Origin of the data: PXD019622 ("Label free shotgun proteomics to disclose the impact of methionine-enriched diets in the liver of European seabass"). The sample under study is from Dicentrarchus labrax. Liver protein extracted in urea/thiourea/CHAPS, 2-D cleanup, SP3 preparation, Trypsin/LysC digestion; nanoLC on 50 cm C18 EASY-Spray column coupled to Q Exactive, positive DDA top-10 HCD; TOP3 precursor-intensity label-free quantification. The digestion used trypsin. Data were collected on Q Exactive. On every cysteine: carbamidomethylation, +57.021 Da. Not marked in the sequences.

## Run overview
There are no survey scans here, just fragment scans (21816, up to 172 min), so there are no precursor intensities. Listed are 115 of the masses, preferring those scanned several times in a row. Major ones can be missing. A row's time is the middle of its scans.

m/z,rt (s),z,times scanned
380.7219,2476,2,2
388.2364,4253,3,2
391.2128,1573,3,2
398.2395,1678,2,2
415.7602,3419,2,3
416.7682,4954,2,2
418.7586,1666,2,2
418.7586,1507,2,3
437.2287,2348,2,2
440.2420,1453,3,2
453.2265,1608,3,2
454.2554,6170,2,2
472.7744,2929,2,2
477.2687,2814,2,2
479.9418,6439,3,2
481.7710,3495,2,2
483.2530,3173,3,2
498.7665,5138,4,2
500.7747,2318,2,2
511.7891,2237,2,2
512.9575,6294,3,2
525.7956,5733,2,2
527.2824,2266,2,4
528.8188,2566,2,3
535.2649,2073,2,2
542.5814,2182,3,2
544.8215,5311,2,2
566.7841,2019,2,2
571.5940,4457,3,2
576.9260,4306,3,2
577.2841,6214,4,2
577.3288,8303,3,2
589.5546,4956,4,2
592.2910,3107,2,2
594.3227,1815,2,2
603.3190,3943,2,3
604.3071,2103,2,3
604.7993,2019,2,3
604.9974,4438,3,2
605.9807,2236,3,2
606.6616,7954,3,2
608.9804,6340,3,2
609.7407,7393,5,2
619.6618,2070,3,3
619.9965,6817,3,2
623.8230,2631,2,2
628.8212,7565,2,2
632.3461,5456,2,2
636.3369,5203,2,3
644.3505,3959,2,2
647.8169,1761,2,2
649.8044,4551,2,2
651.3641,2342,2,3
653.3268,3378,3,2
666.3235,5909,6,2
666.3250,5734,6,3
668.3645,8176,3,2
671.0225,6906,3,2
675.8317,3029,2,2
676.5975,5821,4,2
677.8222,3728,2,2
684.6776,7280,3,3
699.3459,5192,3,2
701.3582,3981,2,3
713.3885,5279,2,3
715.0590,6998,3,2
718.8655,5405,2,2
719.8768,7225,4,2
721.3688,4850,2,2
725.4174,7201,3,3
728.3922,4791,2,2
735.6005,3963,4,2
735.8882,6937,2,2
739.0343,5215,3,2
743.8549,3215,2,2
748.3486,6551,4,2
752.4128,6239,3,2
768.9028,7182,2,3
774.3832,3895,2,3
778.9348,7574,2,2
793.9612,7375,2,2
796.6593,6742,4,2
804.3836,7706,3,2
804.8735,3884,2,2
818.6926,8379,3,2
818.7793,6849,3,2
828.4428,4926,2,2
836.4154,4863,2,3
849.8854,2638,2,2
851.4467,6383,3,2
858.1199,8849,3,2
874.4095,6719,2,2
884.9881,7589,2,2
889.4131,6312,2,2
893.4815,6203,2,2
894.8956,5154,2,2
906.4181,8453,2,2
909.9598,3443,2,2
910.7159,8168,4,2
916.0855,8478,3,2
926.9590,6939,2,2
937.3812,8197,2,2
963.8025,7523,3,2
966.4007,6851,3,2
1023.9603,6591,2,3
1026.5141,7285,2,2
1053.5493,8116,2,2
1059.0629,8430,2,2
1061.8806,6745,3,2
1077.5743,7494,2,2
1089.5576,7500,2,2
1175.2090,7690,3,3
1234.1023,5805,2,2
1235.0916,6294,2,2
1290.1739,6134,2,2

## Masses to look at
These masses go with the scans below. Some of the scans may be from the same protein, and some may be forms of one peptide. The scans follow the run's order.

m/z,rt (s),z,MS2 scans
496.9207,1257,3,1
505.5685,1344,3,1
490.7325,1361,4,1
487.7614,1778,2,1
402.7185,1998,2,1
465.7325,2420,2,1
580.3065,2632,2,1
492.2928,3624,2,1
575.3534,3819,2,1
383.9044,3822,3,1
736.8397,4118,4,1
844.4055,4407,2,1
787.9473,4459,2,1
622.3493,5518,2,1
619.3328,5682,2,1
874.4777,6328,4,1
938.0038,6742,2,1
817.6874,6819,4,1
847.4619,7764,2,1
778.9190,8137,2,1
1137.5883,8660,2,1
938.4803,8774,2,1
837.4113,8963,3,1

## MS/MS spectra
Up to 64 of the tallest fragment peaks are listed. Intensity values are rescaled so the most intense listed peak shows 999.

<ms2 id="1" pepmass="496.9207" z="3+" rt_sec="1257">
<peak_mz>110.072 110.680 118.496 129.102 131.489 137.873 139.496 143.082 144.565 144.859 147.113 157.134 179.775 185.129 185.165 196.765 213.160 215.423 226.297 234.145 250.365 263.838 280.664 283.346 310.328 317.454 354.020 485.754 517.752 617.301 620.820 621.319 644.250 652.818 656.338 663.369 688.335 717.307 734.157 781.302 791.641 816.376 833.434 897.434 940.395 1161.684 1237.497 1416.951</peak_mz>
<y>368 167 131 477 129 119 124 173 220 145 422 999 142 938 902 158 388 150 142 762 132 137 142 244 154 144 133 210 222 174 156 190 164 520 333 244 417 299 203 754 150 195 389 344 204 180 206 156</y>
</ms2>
Top hit: IAAAQHSM[Oxidation]TGSAISK
Match confidence: 99%
Protein: Phosphatidylinositol-binding clathrin assembly protein (si:ch211-200p22.4, A0A8C4DA06)
Fragment ions:
147.113 → y1
234.145 → y2
663.369 → y7
897.434 → y9
517.752 → y10^2
617.301 → y12^2
652.818 → y13^2
688.335 → y14^2
185.129 → b2
129.102 → y1-H2O
833.434 → y9-CH4SO
485.754 → y10-CH4SO^2
620.820 → y13-CH4SO^2
656.338 → y14-CH4SO^2
157.134 → a2
110.072 → imm H
621.319 → y13-CH4SO^2 M+1

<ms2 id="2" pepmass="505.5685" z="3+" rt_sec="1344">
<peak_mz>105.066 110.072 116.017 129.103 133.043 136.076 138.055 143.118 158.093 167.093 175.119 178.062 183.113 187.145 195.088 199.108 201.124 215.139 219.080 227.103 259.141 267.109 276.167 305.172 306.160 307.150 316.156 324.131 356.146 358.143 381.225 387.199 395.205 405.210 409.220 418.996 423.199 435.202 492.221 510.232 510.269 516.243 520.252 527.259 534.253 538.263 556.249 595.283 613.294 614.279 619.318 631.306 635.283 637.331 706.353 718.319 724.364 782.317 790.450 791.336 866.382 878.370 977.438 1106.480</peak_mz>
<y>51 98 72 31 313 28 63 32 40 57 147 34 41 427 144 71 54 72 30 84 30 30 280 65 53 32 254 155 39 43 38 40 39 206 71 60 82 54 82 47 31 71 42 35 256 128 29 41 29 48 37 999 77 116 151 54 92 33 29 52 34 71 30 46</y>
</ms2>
Top hit: TIGHEVSCPEETR
Match confidence: 99%
Protein: Phosphomannomutase (pmm2, A0A8P4K2Y2)
Fragment ions:
175.119 → y1
276.167 → y2
405.210 → y3
534.253 → y4
631.306 → y5
316.156 → y5^2
791.336 → y6
878.370 → y7
977.438 → y8
1106.480 → y9
215.139 → b2
409.220 → b4
538.263 → b5
637.331 → b6
724.364 → b7
158.093 → y1-NH3
259.141 → y2-NH3
387.199 → y3-H2O
516.243 → y4-H2O
613.294 → y5-H2O
614.279 → y5-NH3
307.150 → y5-H2O^2
520.252 → b5-H2O
619.318 → b6-H2O
706.353 → b7-H2O
866.382 → b8-H2O
187.145 → a2
381.225 → a4
510.269 → a5
167.093 → int(GH-CO)
195.088 → int(GH)
199.108 → int(PE-CO)
227.103 → int(PE)
267.109 → int(HE)
324.131 → int(GHE)
356.146 → int(PEE)
423.199 → int(GHEV)
110.072 → imm H
133.043 → imm C(cam)

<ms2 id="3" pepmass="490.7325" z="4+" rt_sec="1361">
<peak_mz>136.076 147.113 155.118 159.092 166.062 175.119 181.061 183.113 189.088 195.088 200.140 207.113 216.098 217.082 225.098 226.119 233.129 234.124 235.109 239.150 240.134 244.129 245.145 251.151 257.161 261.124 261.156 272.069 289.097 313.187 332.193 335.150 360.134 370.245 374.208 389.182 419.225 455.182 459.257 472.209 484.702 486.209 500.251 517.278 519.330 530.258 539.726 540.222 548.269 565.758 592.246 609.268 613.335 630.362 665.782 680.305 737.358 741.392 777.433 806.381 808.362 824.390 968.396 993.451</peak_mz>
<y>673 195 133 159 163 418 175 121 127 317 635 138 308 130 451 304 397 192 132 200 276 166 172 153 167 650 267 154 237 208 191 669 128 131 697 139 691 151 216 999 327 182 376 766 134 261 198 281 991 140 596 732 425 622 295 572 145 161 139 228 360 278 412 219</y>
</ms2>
Top hit: KQPYLFSQCQAHHCR
Match confidence: 99%
Protein: Leukotriene A(4) hydrolase (lta4h, A0A8P4G1J4)
Fragment ions:
175.119 → y1
335.150 → y2
472.209 → y3
609.268 → y4
680.305 → y5
808.362 → y6
968.396 → y7
484.702 → y7^2
592.246 → y9^2
665.782 → y10^2
257.161 → b2
517.278 → b4
630.362 → b5
777.433 → b6
455.182 → y3-NH3
540.222 → y8-NH3^2
239.150 → b2-H2O
240.134 → b2-NH3
500.251 → b4-NH3
613.335 → b5-NH3
207.113 → int(FS-CO)
216.098 → int(SQ)
226.119 → int(QP)
233.129 → int(PY-CO)
235.109 → int(FS)
261.124 → int(PY)
289.097 → int(QC)
360.134 → int(CQA)
374.208 → int(PYL)
389.182 → int(QPY)
136.076 → imm Y
Probably co-isolated: NIIHGSDSVESANK, charge 3, m/z 490.91; its peaks: y1 147.113, y2 261.156, y3 332.193, y4 419.225, y5 548.269, b7 737.358, b8 824.390, y10 993.451

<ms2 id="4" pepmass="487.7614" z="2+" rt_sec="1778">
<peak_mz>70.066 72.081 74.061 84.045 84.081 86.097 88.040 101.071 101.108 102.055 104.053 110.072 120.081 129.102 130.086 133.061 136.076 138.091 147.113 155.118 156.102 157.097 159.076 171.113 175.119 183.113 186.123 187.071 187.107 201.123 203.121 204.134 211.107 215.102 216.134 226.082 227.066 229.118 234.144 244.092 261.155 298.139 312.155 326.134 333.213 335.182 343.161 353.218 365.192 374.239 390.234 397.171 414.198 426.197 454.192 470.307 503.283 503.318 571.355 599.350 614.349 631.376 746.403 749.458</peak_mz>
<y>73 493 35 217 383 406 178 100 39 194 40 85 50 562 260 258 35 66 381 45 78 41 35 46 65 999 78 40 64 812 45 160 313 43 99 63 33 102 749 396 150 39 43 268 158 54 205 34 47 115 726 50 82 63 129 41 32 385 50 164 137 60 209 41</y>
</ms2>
Top hit: EVDQLGVSK
Match confidence: 99%
Protein: Arginase (arg1, A0A8C4DTM0)
Fragment ions:
147.113 → y1
234.144 → y2
333.213 → y3
390.234 → y4
503.318 → y5
631.376 → y6
746.403 → y7
229.118 → b2
129.102 → y1-H2O
130.086 → y1-NH3
216.134 → y2-H2O
187.107 → y4-NH3^2
614.349 → y6-NH3
365.192 → y7-NH3^2
211.107 → b2-H2O
326.134 → b3-H2O
454.192 → b4-H2O
102.055 → a1
201.123 → a2
157.097 → int(GV)
171.113 → int(LG)
215.102 → int(VD)
244.092 → int(DQ)
343.161 → int(VDQ)
414.198 → int(DQLG)
72.081 → imm V
84.045 → imm E-H2O
84.081 → imm K-NH3
86.097 → imm L/I
88.040 → imm D
101.071 → imm Q
101.108 → imm K

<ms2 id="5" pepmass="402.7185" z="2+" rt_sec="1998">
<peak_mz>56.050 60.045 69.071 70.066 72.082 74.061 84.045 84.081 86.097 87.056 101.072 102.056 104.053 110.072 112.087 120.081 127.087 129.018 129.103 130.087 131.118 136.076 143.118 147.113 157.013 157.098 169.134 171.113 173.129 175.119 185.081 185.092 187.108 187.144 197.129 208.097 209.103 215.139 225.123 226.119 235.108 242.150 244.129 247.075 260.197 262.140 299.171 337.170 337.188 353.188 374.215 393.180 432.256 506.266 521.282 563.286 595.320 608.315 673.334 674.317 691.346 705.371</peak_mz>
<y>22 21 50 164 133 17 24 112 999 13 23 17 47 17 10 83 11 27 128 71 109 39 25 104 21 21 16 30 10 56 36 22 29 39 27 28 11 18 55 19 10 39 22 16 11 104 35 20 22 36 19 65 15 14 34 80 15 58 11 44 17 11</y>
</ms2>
Top hit: IQGLMDK
Match confidence: 99%
Protein: Fibrinogen C-terminal domain-containing protein (fga, A0A8C4DM08)
Fragment ions:
147.113 → y1
262.140 → y2
393.180 → y3
506.266 → y4
563.286 → y5
691.346 → y6
242.150 → b2
299.171 → b3
129.103 → y1-H2O
130.087 → y1-NH3
244.129 → y2-H2O
673.334 → y6-H2O
674.317 → y6-NH3
337.170 → y6-H2O^2
225.123 → b2-NH3
143.118 → int(GL-CO)
171.113 → int(GL)
247.075 → int(MD)
84.045 → imm Q-NH3
84.081 → imm K-NH3
86.097 → imm L/I
101.072 → imm Q
104.053 → imm M

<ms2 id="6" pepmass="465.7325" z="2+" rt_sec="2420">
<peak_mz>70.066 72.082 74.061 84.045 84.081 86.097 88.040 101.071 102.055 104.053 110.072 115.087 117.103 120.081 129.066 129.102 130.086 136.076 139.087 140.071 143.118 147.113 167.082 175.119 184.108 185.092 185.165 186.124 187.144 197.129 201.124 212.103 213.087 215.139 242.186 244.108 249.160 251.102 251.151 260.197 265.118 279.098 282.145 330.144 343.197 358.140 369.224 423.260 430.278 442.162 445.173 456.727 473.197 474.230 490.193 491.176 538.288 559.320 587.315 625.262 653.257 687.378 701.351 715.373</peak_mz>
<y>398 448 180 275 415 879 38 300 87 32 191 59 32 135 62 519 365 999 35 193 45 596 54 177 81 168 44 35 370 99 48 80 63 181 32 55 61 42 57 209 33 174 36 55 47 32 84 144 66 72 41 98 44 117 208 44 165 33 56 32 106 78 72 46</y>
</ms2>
Top hit: QTYDYLK
Match confidence: 99%
Protein: Fibrinogen C-terminal domain-containing protein (fga, A0A8C4DM08)
Fragment ions:
147.113 → y1
260.197 → y2
423.260 → y3
538.288 → y4
701.351 → y5
129.102 → y1-H2O
130.086 → y1-NH3
242.186 → y2-H2O
212.103 → b2-H2O
213.087 → b2-NH3
490.193 → b4-H2O
491.176 → b4-NH3
653.257 → b5-H2O
101.071 → a1
456.727 → precursor-H2O^2
251.102 → int(YD-CO)
265.118 → int(TY)
279.098 → int(YD)
442.162 → int(YDY)
74.061 → imm T
84.045 → imm Q-NH3
84.081 → imm K-NH3
86.097 → imm L/I
88.040 → imm D
136.076 → imm Y

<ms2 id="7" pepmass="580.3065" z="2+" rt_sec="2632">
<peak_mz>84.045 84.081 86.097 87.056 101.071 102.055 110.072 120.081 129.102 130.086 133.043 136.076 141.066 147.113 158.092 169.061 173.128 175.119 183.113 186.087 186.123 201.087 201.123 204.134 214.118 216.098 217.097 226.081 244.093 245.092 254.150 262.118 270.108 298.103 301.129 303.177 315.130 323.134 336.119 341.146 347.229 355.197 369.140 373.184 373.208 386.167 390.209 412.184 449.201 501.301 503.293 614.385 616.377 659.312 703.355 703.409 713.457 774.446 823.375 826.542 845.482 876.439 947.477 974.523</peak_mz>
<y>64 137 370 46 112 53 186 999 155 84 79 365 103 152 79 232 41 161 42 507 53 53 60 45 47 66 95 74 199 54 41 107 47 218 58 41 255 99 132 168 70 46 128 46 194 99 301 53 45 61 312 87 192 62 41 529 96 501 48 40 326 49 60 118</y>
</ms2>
Top hit: ANEAASLISQR
Match confidence: 99%
Protein: Drebrin-like b (dbnlb, A0A8C4GRD0)
Fragment ions:
175.119 → y1
303.177 → y2
390.209 → y3
503.293 → y4
616.377 → y5
703.409 → y6
774.446 → y7
845.482 → y8
974.523 → y9
186.087 → b2
315.130 → b3
386.167 → b4
373.184 → y3-NH3
169.061 → b2-NH3
298.103 → b3-NH3
369.140 → b4-NH3
158.092 → a2
173.128 → int(SL-CO)
183.113 → int(SL-H2O)
201.087 → int(EA)
201.123 → int(SL)
216.098 → int(SQ)
226.081 → int(NE-H2O)
244.093 → int(NE)
84.045 → imm E-H2O
86.097 → imm L/I
87.056 → imm N
101.071 → imm Q
102.055 → imm E

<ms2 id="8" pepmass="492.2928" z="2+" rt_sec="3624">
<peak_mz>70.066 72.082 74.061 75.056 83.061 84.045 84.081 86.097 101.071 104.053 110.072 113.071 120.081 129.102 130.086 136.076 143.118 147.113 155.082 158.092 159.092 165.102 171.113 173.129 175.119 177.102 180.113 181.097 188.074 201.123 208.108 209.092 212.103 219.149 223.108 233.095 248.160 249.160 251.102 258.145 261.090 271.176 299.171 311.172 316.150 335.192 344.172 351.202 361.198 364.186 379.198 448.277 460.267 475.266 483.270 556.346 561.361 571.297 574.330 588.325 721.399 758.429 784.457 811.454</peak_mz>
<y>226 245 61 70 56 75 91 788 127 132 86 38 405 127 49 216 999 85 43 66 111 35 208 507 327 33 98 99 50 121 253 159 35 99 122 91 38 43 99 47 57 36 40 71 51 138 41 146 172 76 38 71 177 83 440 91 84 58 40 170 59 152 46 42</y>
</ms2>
Top hit: KPGLQVWR
Match confidence: 99%
Protein: Scinderin like a (A0A8C4DSX4)
Fragment ions:
175.119 → y1
361.198 → y2
460.267 → y3
588.325 → y4
758.429 → y6
158.092 → y1-NH3
344.172 → y2-NH3
571.297 → y4-NH3
299.171 → int(GLQ)
70.066 → imm P
72.082 → imm V
84.045 → imm Q-NH3
84.081 → imm K-NH3
86.097 → imm L/I
101.071 → imm Q
159.092 → imm W

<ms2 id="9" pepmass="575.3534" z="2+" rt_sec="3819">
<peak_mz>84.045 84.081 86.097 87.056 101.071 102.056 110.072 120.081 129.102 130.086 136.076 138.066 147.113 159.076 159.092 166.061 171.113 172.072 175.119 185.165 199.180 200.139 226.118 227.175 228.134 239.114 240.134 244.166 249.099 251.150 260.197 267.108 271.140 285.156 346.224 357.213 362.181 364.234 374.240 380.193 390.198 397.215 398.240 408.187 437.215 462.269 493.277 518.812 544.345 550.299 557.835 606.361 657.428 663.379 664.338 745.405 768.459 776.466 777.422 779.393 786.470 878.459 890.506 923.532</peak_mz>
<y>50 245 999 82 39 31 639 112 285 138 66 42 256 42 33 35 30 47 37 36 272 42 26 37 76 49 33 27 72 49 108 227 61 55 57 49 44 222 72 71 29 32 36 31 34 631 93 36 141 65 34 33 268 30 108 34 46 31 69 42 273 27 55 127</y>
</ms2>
Top hit: LIHELGLNLK
Match confidence: 99%
Protein: Persulfide dioxygenase ETHE1, mitochondrial (ethe1, A0A8P4KDW4)
Fragment ions:
147.113 → y1
260.197 → y2
374.240 → y3
544.345 → y5
657.428 → y6
786.470 → y7
923.532 → y8
462.269 → y8^2
518.812 → y9^2
227.175 → b2
364.234 → b3
493.277 → b4
606.361 → b5
663.379 → b6
776.466 → b7
890.506 → b8
129.102 → y1-H2O
130.086 → y1-NH3
357.213 → y3-NH3
768.459 → y7-H2O
346.224 → b3-H2O
199.180 → a2
171.113 → int(LG)
200.139 → int(LN-CO)
228.134 → int(LN)
239.114 → int(HE-CO)
249.099 → int(HE-H2O)
251.150 → int(IH)
267.108 → int(HE)
285.156 → int(GLN)
362.181 → int(IHE-H2O)
380.193 → int(IHE)
398.240 → int(LGLN)
437.215 → int(HELG)
84.045 → imm E-H2O
84.081 → imm K-NH3
86.097 → imm L/I
87.056 → imm N
102.056 → imm E
110.072 → imm H

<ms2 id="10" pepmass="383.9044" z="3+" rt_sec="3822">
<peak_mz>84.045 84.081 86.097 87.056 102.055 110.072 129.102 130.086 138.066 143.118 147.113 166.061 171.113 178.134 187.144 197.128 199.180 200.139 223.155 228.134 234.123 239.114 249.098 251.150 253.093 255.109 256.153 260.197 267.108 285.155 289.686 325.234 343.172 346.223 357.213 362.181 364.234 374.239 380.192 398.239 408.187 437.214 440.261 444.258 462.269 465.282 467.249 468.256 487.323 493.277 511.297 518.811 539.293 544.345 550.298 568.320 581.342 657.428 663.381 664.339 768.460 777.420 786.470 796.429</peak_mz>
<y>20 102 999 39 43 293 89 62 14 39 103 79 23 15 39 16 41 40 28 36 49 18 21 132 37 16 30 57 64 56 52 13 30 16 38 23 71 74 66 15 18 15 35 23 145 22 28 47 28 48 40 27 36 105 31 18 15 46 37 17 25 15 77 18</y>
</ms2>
Same neutral mass as scan 9, at another charge and at about the same time. Shared peaks include scan 9's y1, y2, y3, y5, y6, y7, y8^2 and y9^2.
Top hit: LIHELGLNLK
Match confidence: 99%
Protein: Persulfide dioxygenase ETHE1, mitochondrial (ethe1, A0A8P4KDW4)
Fragment ions:
147.113 → y1
260.197 → y2
374.239 → y3
487.323 → y4
544.345 → y5
657.428 → y6
786.470 → y7
462.269 → y8^2
518.811 → y9^2
364.234 → b3
493.277 → b4
663.381 → b6
129.102 → y1-H2O
130.086 → y1-NH3
357.213 → y3-NH3
768.460 → y7-H2O
346.223 → b3-H2O
199.180 → a2
465.282 → a4
143.118 → int(LG-CO)
171.113 → int(LG)
200.139 → int(LN-CO)
223.155 → int(IH-CO)
228.134 → int(LN)
239.114 → int(HE-CO)
249.098 → int(HE-H2O)
251.150 → int(IH)
267.108 → int(HE)
285.155 → int(GLN)
362.181 → int(IHE-H2O)
380.192 → int(IHE)
398.239 → int(LGLN)
437.214 → int(HELG)
84.045 → imm E-H2O
84.081 → imm K-NH3
86.097 → imm L/I
87.056 → imm N
102.055 → imm E
110.072 → imm H

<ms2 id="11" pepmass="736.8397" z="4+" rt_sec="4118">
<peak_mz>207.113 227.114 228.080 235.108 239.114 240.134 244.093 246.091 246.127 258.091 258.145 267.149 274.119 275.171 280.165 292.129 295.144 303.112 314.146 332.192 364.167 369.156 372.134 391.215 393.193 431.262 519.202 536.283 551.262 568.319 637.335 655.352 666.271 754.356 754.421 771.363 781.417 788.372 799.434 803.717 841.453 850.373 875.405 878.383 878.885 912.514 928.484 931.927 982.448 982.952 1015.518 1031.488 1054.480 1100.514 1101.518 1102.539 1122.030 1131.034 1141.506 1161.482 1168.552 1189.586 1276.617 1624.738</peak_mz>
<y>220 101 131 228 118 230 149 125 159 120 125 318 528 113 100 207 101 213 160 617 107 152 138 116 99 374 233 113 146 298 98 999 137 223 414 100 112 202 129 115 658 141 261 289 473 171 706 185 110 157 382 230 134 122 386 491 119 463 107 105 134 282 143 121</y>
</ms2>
Top hit: GGMGSFFPSLTHTSSSSSSSSSSVSHVGGAK
Match confidence: 99%
Protein: Fibrinogen C-terminal domain-containing protein (fga, A0A8C4DM08)
Fragment ions:
275.171 → y3
332.192 → y4
431.262 → y5
568.319 → y6
655.352 → y7
754.421 → y8
841.453 → y9
928.484 → y10
1015.518 → y11
1102.539 → y12
1189.586 → y13
1276.617 → y14
1624.738 → y18
931.927 → y20^2
982.448 → y21^2
1131.034 → y24^2
754.356 → y24^3
246.091 → b3
303.112 → b4
878.383 → b18^2
258.145 → y3-NH3
1122.030 → y24-H2O^2
228.080 → b3-H2O
372.134 → b5-H2O
519.202 → b6-H2O
666.271 → b7-H2O
207.113 → int(SF-CO)
235.108 → int(SF)
239.114 → int(TH)
267.149 → int(FF-CO)
274.119 → int(GSF-H2O)
292.129 → int(GSF)
295.144 → int(FF)
536.283 → int(PSLTH)
637.335 → int(PSLTHT)
878.885 → b18^2 M+1
982.952 → y21^2 M+1

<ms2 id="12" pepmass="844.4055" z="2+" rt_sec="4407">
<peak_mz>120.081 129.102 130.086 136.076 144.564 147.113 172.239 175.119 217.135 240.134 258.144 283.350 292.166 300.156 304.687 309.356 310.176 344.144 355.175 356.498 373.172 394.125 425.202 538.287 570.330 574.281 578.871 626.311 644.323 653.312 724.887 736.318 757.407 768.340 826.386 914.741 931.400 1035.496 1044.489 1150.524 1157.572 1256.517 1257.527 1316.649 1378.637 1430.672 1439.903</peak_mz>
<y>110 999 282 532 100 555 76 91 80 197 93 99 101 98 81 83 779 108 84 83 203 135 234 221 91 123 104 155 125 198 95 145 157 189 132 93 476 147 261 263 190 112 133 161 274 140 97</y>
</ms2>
Top hit: KEDGTLLYDDIDYK
Match confidence: 99%
Protein: alcohol dehydrogenase (NADP(+)) (akr1a1b, A0A8P4GBU0)
Fragment ions:
147.113 → y1
310.176 → y2
425.202 → y3
538.287 → y4
653.312 → y5
768.340 → y6
931.400 → y7
1044.489 → y8
1157.572 → y9
1430.672 → y12
258.144 → b2
373.172 → b3
644.323 → b6
757.407 → b7
1035.496 → b9
1150.524 → b10
1378.637 → b12
129.102 → y1-H2O
130.086 → y1-NH3
292.166 → y2-H2O
240.134 → b2-H2O
626.311 → b6-H2O
344.144 → int(DDI)
394.125 → int(YDD)
136.076 → imm Y

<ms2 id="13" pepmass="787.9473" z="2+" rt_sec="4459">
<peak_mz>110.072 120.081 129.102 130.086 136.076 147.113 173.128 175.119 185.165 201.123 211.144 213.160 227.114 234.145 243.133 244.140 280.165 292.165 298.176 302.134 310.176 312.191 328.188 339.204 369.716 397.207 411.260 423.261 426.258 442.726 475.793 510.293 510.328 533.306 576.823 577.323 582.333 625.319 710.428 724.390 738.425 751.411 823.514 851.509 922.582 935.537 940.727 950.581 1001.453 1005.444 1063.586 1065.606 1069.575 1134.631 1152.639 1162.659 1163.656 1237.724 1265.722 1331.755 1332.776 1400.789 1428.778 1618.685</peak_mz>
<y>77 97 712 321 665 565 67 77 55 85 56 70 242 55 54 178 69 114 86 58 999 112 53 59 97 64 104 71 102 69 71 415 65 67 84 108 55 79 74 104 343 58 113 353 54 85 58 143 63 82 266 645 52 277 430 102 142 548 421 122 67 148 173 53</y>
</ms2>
Top hit: SRPLQGVIVDSIYK
Match confidence: 99%
Protein: Fibrinogen C-terminal domain-containing protein (fga, A0A8C4DM08)
Fragment ions:
147.113 → y1
310.176 → y2
423.261 → y3
510.293 → y4
625.319 → y5
724.390 → y6
1331.755 → y12
244.140 → b2
582.333 → b5
738.425 → b7
369.716 → b7^2
851.509 → b8
426.258 → b8^2
950.581 → b9
475.793 → b9^2
1065.606 → b10
533.306 → b10^2
1152.639 → b11
576.823 → b11^2
1265.722 → b12
1428.778 → b13
129.102 → y1-H2O
130.086 → y1-NH3
292.165 → y2-H2O
227.114 → b2-NH3
1134.631 → b11-H2O
710.428 → a7
823.514 → a8
922.582 → a9
1237.724 → a12
1400.789 → a13
173.128 → int(SI-CO)
185.165 → int(VI-CO)
201.123 → int(SI)
211.144 → int(PL)
213.160 → int(VI)
302.134 → int(VDS)
328.188 → int(IVD)
339.204 → int(PLQ)
136.076 → imm Y
577.323 → b11^2 M+1

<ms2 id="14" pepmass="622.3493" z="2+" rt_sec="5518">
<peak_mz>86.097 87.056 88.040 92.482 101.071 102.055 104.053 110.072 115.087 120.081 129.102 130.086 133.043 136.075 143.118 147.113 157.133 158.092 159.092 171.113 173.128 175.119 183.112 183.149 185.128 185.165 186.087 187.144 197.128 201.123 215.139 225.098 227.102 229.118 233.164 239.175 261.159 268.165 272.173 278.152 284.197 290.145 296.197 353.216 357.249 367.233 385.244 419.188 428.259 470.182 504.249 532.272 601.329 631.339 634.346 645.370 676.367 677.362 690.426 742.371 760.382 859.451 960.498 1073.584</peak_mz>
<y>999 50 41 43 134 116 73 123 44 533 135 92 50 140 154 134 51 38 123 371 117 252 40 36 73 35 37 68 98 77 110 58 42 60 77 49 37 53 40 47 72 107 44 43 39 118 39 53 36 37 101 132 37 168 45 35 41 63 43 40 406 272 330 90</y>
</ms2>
Top hit: VALTVEVLEDR
Match confidence: 99%
Protein: Leukotriene A(4) hydrolase (lta4h, A0A8P4G1J4)
Fragment ions:
175.119 → y1
290.145 → y2
419.188 → y3
532.272 → y4
631.339 → y5
760.382 → y6
859.451 → y7
960.498 → y8
1073.584 → y9
171.113 → b2
284.197 → b3
385.244 → b4
158.092 → y1-NH3
742.371 → y6-H2O
367.233 → b4-H2O
143.118 → a2
357.249 → a4
157.133 → int(AL-CO)
173.128 → int(TV-CO)
183.112 → int(TV-H2O)
185.128 → int(AL)
187.144 → int(LT-CO)
197.128 → int(LT-H2O)
201.123 → int(TV)
215.139 → int(LT)
229.118 → int(VE)
86.097 → imm L/I
88.040 → imm D
102.055 → imm E

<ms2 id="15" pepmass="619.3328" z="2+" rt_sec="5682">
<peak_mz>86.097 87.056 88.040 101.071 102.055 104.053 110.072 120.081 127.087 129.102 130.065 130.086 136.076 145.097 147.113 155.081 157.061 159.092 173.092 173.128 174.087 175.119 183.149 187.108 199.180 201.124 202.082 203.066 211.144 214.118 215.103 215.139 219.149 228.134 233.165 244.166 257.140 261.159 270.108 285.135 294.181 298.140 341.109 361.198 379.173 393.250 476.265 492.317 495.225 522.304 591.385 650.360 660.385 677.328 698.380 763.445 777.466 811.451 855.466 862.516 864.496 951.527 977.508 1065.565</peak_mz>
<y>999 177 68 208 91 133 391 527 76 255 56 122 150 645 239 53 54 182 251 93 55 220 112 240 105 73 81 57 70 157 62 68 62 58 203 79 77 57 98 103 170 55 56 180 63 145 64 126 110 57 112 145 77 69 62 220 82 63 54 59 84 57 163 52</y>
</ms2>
Top hit: TANSSWVVVFK
Match confidence: 99%
Protein: Phosphatidylinositol-binding clathrin assembly protein (si:ch211-200p22.4, A0A8C4DA06)
Fragment ions:
147.113 → y1
294.181 → y2
393.250 → y3
492.317 → y4
591.385 → y5
777.466 → y6
864.496 → y7
951.527 → y8
476.265 → y8^2
1065.565 → y9
173.092 → b2
129.102 → y1-H2O
130.086 → y1-NH3
155.081 → b2-H2O
270.108 → b3-NH3
145.097 → a2
87.056 → imm N
120.081 → imm F
159.092 → imm W

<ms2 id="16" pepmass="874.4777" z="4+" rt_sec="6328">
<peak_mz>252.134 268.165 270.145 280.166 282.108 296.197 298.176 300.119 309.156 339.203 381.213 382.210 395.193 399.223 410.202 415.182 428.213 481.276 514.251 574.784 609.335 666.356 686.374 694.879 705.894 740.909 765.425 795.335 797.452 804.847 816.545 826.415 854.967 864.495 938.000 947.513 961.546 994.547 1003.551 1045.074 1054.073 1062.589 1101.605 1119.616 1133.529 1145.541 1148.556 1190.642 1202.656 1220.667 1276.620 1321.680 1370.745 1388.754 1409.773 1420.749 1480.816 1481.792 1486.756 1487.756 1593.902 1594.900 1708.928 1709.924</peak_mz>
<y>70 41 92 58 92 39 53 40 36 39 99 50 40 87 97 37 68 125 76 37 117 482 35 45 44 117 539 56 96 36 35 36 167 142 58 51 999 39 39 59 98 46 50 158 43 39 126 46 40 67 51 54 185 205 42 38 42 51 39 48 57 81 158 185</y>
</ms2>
Top hit: VKKPIHLSYDIDAIDPSITPATGTPVVGGLTYR
Match confidence: 90%
Protein: Arginase (arg1, A0A8C4DTM0)
Fragment ions:
609.335 → y5
666.356 → y6
765.425 → y7
864.495 → y8
961.546 → y9
481.276 → y9^2
1062.589 → y10
1119.616 → y11
1220.667 → y12
1388.754 → y14
694.879 → y14^2
816.545 → b7
1409.773 → b12
1480.816 → b13
740.909 → b13^2
1593.902 → b14
797.452 → b14^2
1708.928 → b15
854.967 → b15^2
1003.551 → b18^2
1054.073 → b19^2
1101.605 → y11-H2O
1202.656 → y12-H2O
1370.745 → y14-H2O
938.000 → b17-H2O^2
994.547 → b18-H2O^2
1045.074 → b19-H2O^2
252.134 → int(TPA-H2O)
270.145 → int(TPA)
280.166 → int(PSI-H2O)
282.108 → int(DPS-H2O)
296.197 → int(PVV)
298.176 → int(PSI)
300.119 → int(DPS)
399.223 → int(PSIT)
415.182 → int(DIDA)
428.213 → int(PATGT)
1594.900 → b14 M+1
1709.924 → b15 M+1

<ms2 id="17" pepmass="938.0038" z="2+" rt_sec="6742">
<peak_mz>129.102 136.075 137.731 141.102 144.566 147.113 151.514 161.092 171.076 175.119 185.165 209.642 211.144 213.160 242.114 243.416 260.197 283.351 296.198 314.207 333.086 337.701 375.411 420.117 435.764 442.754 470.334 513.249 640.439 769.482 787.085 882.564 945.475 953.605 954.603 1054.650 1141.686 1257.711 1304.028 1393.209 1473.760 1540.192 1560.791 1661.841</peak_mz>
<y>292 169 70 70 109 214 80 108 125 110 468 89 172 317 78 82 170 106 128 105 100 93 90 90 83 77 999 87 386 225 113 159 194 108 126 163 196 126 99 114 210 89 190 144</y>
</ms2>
Top hit: none found

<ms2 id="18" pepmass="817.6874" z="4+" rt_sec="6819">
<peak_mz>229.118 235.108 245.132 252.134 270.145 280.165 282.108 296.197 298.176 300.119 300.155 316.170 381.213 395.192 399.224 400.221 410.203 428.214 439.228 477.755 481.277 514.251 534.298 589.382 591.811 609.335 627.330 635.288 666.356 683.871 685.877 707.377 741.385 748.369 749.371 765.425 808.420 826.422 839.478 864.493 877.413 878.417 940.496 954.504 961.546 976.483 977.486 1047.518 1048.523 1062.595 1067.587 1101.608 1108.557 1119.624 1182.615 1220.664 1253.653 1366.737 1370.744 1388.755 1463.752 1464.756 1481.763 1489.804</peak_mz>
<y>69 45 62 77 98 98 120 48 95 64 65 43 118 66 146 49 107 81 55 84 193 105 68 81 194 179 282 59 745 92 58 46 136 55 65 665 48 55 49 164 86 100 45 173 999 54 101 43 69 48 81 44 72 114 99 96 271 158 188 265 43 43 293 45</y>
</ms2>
Compared with scan 16, the neutral mass is about 227.16 Da lighter. The peaks in common include scan 16's y7, y8, y9, y9^2, y10, y11, y12 and y14. Shifted by that mass, divided by the ion's charge: scan 16's b7 to 589.382 (b5 here), b12 to 1182.615 (b10 here), b13 to 1253.653 (b11 here), b13^2 to 627.330 (b11^2 here), b14 to 1366.737 (b12 here).
Top hit: KPIHLSYDIDAIDPSITPATGTPVVGGLTYR
Match confidence: 99%
Protein: Arginase (arg1, A0A8C4DTM0)
Fragment ions:
439.228 → y3
609.335 → y5
666.356 → y6
765.425 → y7
864.493 → y8
961.546 → y9
481.277 → y9^2
1062.595 → y10
1119.624 → y11
1220.664 → y12
1388.755 → y14
1489.804 → y15
589.382 → b5
839.478 → b7
954.504 → b8
477.755 → b8^2
1067.587 → b9
534.298 → b9^2
1182.615 → b10
591.811 → b10^2
1253.653 → b11
627.330 → b11^2
1366.737 → b12
683.871 → b12^2
1481.763 → b13
741.385 → b13^2
940.496 → b17^2
1101.608 → y11-H2O
1370.744 → y14-H2O
685.877 → y14-H2O^2
1463.752 → b13-H2O
229.118 → int(DI)
252.134 → int(TPA-H2O)
270.145 → int(TPA)
280.165 → int(PSI-H2O)
282.108 → int(DPS-H2O)
296.197 → int(PVV)
298.176 → int(PSI)
300.119 → int(DPS)
300.155 → int(IDA)
399.224 → int(PSIT)
428.214 → int(PATGT)
1464.756 → b13-H2O M+1

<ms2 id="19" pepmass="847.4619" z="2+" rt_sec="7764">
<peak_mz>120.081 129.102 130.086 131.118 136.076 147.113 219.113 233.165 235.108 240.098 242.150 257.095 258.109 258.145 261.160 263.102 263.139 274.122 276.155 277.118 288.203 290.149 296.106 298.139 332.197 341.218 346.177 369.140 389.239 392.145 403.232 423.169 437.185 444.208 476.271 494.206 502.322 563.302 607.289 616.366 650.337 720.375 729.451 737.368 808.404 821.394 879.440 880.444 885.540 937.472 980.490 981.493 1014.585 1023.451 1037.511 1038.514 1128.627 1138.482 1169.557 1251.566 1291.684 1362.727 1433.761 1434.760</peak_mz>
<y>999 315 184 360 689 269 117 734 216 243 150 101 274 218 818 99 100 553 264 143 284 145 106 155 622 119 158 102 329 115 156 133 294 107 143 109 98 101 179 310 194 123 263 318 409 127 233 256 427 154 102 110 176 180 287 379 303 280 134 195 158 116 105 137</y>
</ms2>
Top hit: LFAAYNEGVINLLEK
Match confidence: 99%
Protein: Phosphatidylinositol-binding clathrin assembly protein (si:ch211-200p22.4, A0A8C4DA06)
Fragment ions:
147.113 → y1
276.155 → y2
389.239 → y3
502.322 → y4
616.366 → y5
729.451 → y6
885.540 → y8
1014.585 → y9
1128.627 → y10
1291.684 → y11
1362.727 → y12
1433.761 → y13
261.160 → b2
332.197 → b3
403.232 → b4
129.102 → y1-H2O
130.086 → y1-NH3
258.145 → y2-H2O
233.165 → a2
219.113 → int(FA)
235.108 → int(AY)
290.149 → int(FAA)
341.218 → int(INL)
120.081 → imm F
136.076 → imm Y
1434.760 → y13 M+1
Probably co-isolated: LCYVALDFEQEMGTAASSSSLEK, charge 3, m/z 846.06; its peaks: b2 274.122, b3 437.185, y4 476.271, y5 563.302, b5 607.289, y6 650.337, b6 720.375, y7 737.368, y8 808.404, y9 879.440, y10 980.490, y11 1037.511

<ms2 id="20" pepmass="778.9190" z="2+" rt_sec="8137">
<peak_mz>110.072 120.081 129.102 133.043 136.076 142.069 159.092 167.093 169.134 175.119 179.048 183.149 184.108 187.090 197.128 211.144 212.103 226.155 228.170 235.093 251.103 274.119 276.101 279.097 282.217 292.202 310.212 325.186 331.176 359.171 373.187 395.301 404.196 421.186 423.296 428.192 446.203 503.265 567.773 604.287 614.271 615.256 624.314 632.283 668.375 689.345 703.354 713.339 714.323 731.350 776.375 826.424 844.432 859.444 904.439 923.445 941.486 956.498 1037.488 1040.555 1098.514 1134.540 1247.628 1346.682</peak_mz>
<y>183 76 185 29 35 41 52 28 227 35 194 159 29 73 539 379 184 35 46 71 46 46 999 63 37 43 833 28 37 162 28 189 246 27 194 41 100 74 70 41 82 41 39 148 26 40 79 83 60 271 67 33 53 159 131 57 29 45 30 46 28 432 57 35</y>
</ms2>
Top hit: IPVLPNFSWVKPC
Match confidence: 99%
Protein: Arginase (arg1, A0A8C4DTM0)
Fragment ions:
179.048 → y1
276.101 → y2
404.196 → y3
503.265 → y4
689.345 → y5
776.375 → y6
923.445 → y7
1037.488 → y8
1134.540 → y9
567.773 → y9^2
1247.628 → y10
624.314 → y10^2
1346.682 → y11
211.144 → b2
310.212 → b3
423.296 → b4
292.202 → b3-H2O
183.149 → a2
282.217 → a3
395.301 → a4
169.134 → int(PV-CO)
184.108 → int(PN-CO)
197.128 → int(PV)
212.103 → int(PN)
226.155 → int(KP)
228.170 → int(VK)
274.119 → int(SW)
325.186 → int(LPN)
359.171 → int(PNF)
373.187 → int(SWV)
421.186 → int(FSW)
446.203 → int(PNFS)
632.283 → int(PNFSW)
668.375 → int(PVLPNF)
731.350 → int(PNFSWV)
120.081 → imm F
133.043 → imm C(cam)
159.092 → imm W

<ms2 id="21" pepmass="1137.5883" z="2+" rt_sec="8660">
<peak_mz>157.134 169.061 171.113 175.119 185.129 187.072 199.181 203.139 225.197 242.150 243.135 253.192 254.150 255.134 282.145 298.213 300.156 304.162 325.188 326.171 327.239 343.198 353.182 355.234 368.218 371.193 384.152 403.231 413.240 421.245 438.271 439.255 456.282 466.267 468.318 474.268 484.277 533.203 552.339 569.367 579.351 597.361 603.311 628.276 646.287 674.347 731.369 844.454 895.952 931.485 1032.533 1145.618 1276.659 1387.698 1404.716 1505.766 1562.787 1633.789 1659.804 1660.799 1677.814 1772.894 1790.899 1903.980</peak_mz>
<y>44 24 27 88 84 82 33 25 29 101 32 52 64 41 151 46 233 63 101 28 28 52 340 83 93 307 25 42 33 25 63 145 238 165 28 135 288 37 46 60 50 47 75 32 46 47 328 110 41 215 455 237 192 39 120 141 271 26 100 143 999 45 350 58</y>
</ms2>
Top hit: none found

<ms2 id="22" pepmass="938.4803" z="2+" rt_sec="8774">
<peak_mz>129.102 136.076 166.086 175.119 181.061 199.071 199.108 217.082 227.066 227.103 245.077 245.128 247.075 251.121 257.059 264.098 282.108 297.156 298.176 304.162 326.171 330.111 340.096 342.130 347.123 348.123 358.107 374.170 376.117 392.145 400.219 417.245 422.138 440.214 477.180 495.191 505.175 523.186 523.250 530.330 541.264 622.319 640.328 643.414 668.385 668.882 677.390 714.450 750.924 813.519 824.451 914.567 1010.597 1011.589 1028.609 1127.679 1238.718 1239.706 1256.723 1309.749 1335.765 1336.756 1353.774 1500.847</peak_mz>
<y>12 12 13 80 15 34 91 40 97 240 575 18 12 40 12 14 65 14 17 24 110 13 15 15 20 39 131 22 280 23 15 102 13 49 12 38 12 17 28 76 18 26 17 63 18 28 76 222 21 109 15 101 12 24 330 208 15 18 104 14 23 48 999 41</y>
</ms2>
Top hit: EDMFPEVNTVALILER
Match confidence: 99%
Protein: Fibrinogen C-terminal domain-containing protein (fga, A0A8C4DM08)
Fragment ions:
175.119 → y1
304.162 → y2
417.245 → y3
530.330 → y4
643.414 → y5
714.450 → y6
813.519 → y7
914.567 → y8
1028.609 → y9
1127.679 → y10
1256.723 → y11
1353.774 → y12
677.390 → y12^2
1500.847 → y13
750.924 → y13^2
245.077 → b2
376.117 → b3
523.186 → b4
400.219 → y3-NH3
1010.597 → y9-H2O
1011.589 → y9-NH3
1238.718 → y11-H2O
1239.706 → y11-NH3
1335.765 → y12-H2O
1336.756 → y12-NH3
668.385 → y12-H2O^2
668.882 → y12-NH3^2
227.066 → b2-H2O
358.107 → b3-H2O
505.175 → b4-H2O
217.082 → a2
348.123 → a3
495.191 → a4
199.108 → int(PE-CO)
227.103 → int(PE)
245.128 → int(FP)
247.075 → int(DM)
326.171 → int(PEV)
374.170 → int(FPE)
440.214 → int(PEVN)
541.264 → int(PEVNT)
640.328 → int(PEVNTV)

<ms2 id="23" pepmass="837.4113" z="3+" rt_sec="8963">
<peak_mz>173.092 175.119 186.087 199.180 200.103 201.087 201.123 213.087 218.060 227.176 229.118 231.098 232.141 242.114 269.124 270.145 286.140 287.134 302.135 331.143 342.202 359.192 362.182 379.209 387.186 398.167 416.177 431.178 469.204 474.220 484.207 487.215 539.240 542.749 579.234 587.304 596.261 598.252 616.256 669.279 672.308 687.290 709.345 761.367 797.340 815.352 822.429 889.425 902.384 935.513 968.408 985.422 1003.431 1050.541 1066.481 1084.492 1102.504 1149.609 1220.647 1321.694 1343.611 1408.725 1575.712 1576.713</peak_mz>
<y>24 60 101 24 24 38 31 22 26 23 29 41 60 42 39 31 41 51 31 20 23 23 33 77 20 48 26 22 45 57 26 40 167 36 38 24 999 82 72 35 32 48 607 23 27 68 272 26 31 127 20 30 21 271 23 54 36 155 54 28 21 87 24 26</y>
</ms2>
Top hit: GQTEAEAQSTVSTAVDLLLGCFGR
Match confidence: 99%
Protein: Arginase (arg1, A0A8C4DTM0)
Fragment ions:
175.119 → y1
232.141 → y2
379.209 → y3
539.240 → y4
596.261 → y5
709.345 → y6
822.429 → y7
935.513 → y8
1050.541 → y9
1149.609 → y10
1220.647 → y11
1321.694 → y12
1408.725 → y13
186.087 → b2
287.134 → b3
416.177 → b4
487.215 → b5
616.256 → b6
687.290 → b7
815.352 → b8
902.384 → b9
1003.431 → b10
1102.504 → b11
1575.712 → b16
362.182 → y3-NH3
579.234 → y5-NH3
269.124 → b3-H2O
398.167 → b4-H2O
469.204 → b5-H2O
598.252 → b6-H2O
669.279 → b7-H2O
797.340 → b8-H2O
985.422 → b10-H2O
1084.492 → b11-H2O
1343.611 → b14-H2O
173.092 → int(TA)
199.180 → int(LL-CO)
200.103 → int(AQ)
201.087 → int(EA)
201.123 → int(TV)
213.087 → int(TE-H2O)
218.060 → int(GC)
227.176 → int(LL)
229.118 → int(DL)
231.098 → int(TE)
286.140 → int(AVD)
302.135 → int(TEA)
331.143 → int(LGC)
342.202 → int(DLL)
359.192 → int(VSTA)
387.186 → int(TAVD)
431.178 → int(TEAE)
1576.713 → b16 M+1

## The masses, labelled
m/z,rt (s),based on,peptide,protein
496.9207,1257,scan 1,IAAAQHSM[Oxidation]TGSAISK,si:ch211-200p22.4
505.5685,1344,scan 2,TIGHEVSCPEETR,pmm2
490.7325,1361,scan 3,KQPYLFSQCQAHHCR,lta4h
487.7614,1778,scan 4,EVDQLGVSK,arg1
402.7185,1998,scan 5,IQGLMDK,fga
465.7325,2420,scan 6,QTYDYLK,fga
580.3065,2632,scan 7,ANEAASLISQR,dbnlb
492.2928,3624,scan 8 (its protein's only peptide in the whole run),KPGLQVWR,Scinderin like a (A0A8C4DSX4) (rests on one peptide)
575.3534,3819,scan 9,LIHELGLNLK,ethe1
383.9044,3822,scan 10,LIHELGLNLK,ethe1
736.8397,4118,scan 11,GGMGSFFPSLTHTSSSSSSSSSSVSHVGGAK,fga
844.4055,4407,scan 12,KEDGTLLYDDIDYK,akr1a1b
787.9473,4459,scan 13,SRPLQGVIVDSIYK,fga
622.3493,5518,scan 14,VALTVEVLEDR,lta4h
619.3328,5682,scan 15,TANSSWVVVFK,si:ch211-200p22.4
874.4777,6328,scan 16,VKKPIHLSYDIDAIDPSITPATGTPVVGGLTYR,arg1
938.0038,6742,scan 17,no label,-
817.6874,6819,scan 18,KPIHLSYDIDAIDPSITPATGTPVVGGLTYR,arg1
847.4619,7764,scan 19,LFAAYNEGVINLLEK,si:ch211-200p22.4
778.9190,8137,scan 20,IPVLPNFSWVKPC,arg1
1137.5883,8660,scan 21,no label,-
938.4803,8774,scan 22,EDMFPEVNTVALILER,fga
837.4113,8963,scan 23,GQTEAEAQSTVSTAVDLLLGCFGR,arg1

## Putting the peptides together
- Scans 1, 15 and 19: 3 peptides of Phosphatidylinositol-binding clathrin assembly protein (si:ch211-200p22.4, A0A8C4DA06). These scans cover residues 10-24, 67-77 and 207-221 of its 626 residues.
- Scans 3 and 14: 2 peptides of Leukotriene A(4) hydrolase (lta4h, A0A8P4G1J4). These scans cover residues 36-46 and 125-139 of its 615 residues.
- Scans 4, 16, 18, 20 and 23: 5 peptides of Arginase (arg1, A0A8C4DTM0). These scans cover residues 177-189, 223-231, 244-276 and 304-327 of its 342 residues.
- Scans 5, 6, 11, 13 and 22: 5 peptides of Fibrinogen C-terminal domain-containing protein (fga, A0A8C4DM08). These scans cover residues 64-70, 102-108, 220-233, 243-258 and 377-407 of its 696 residues.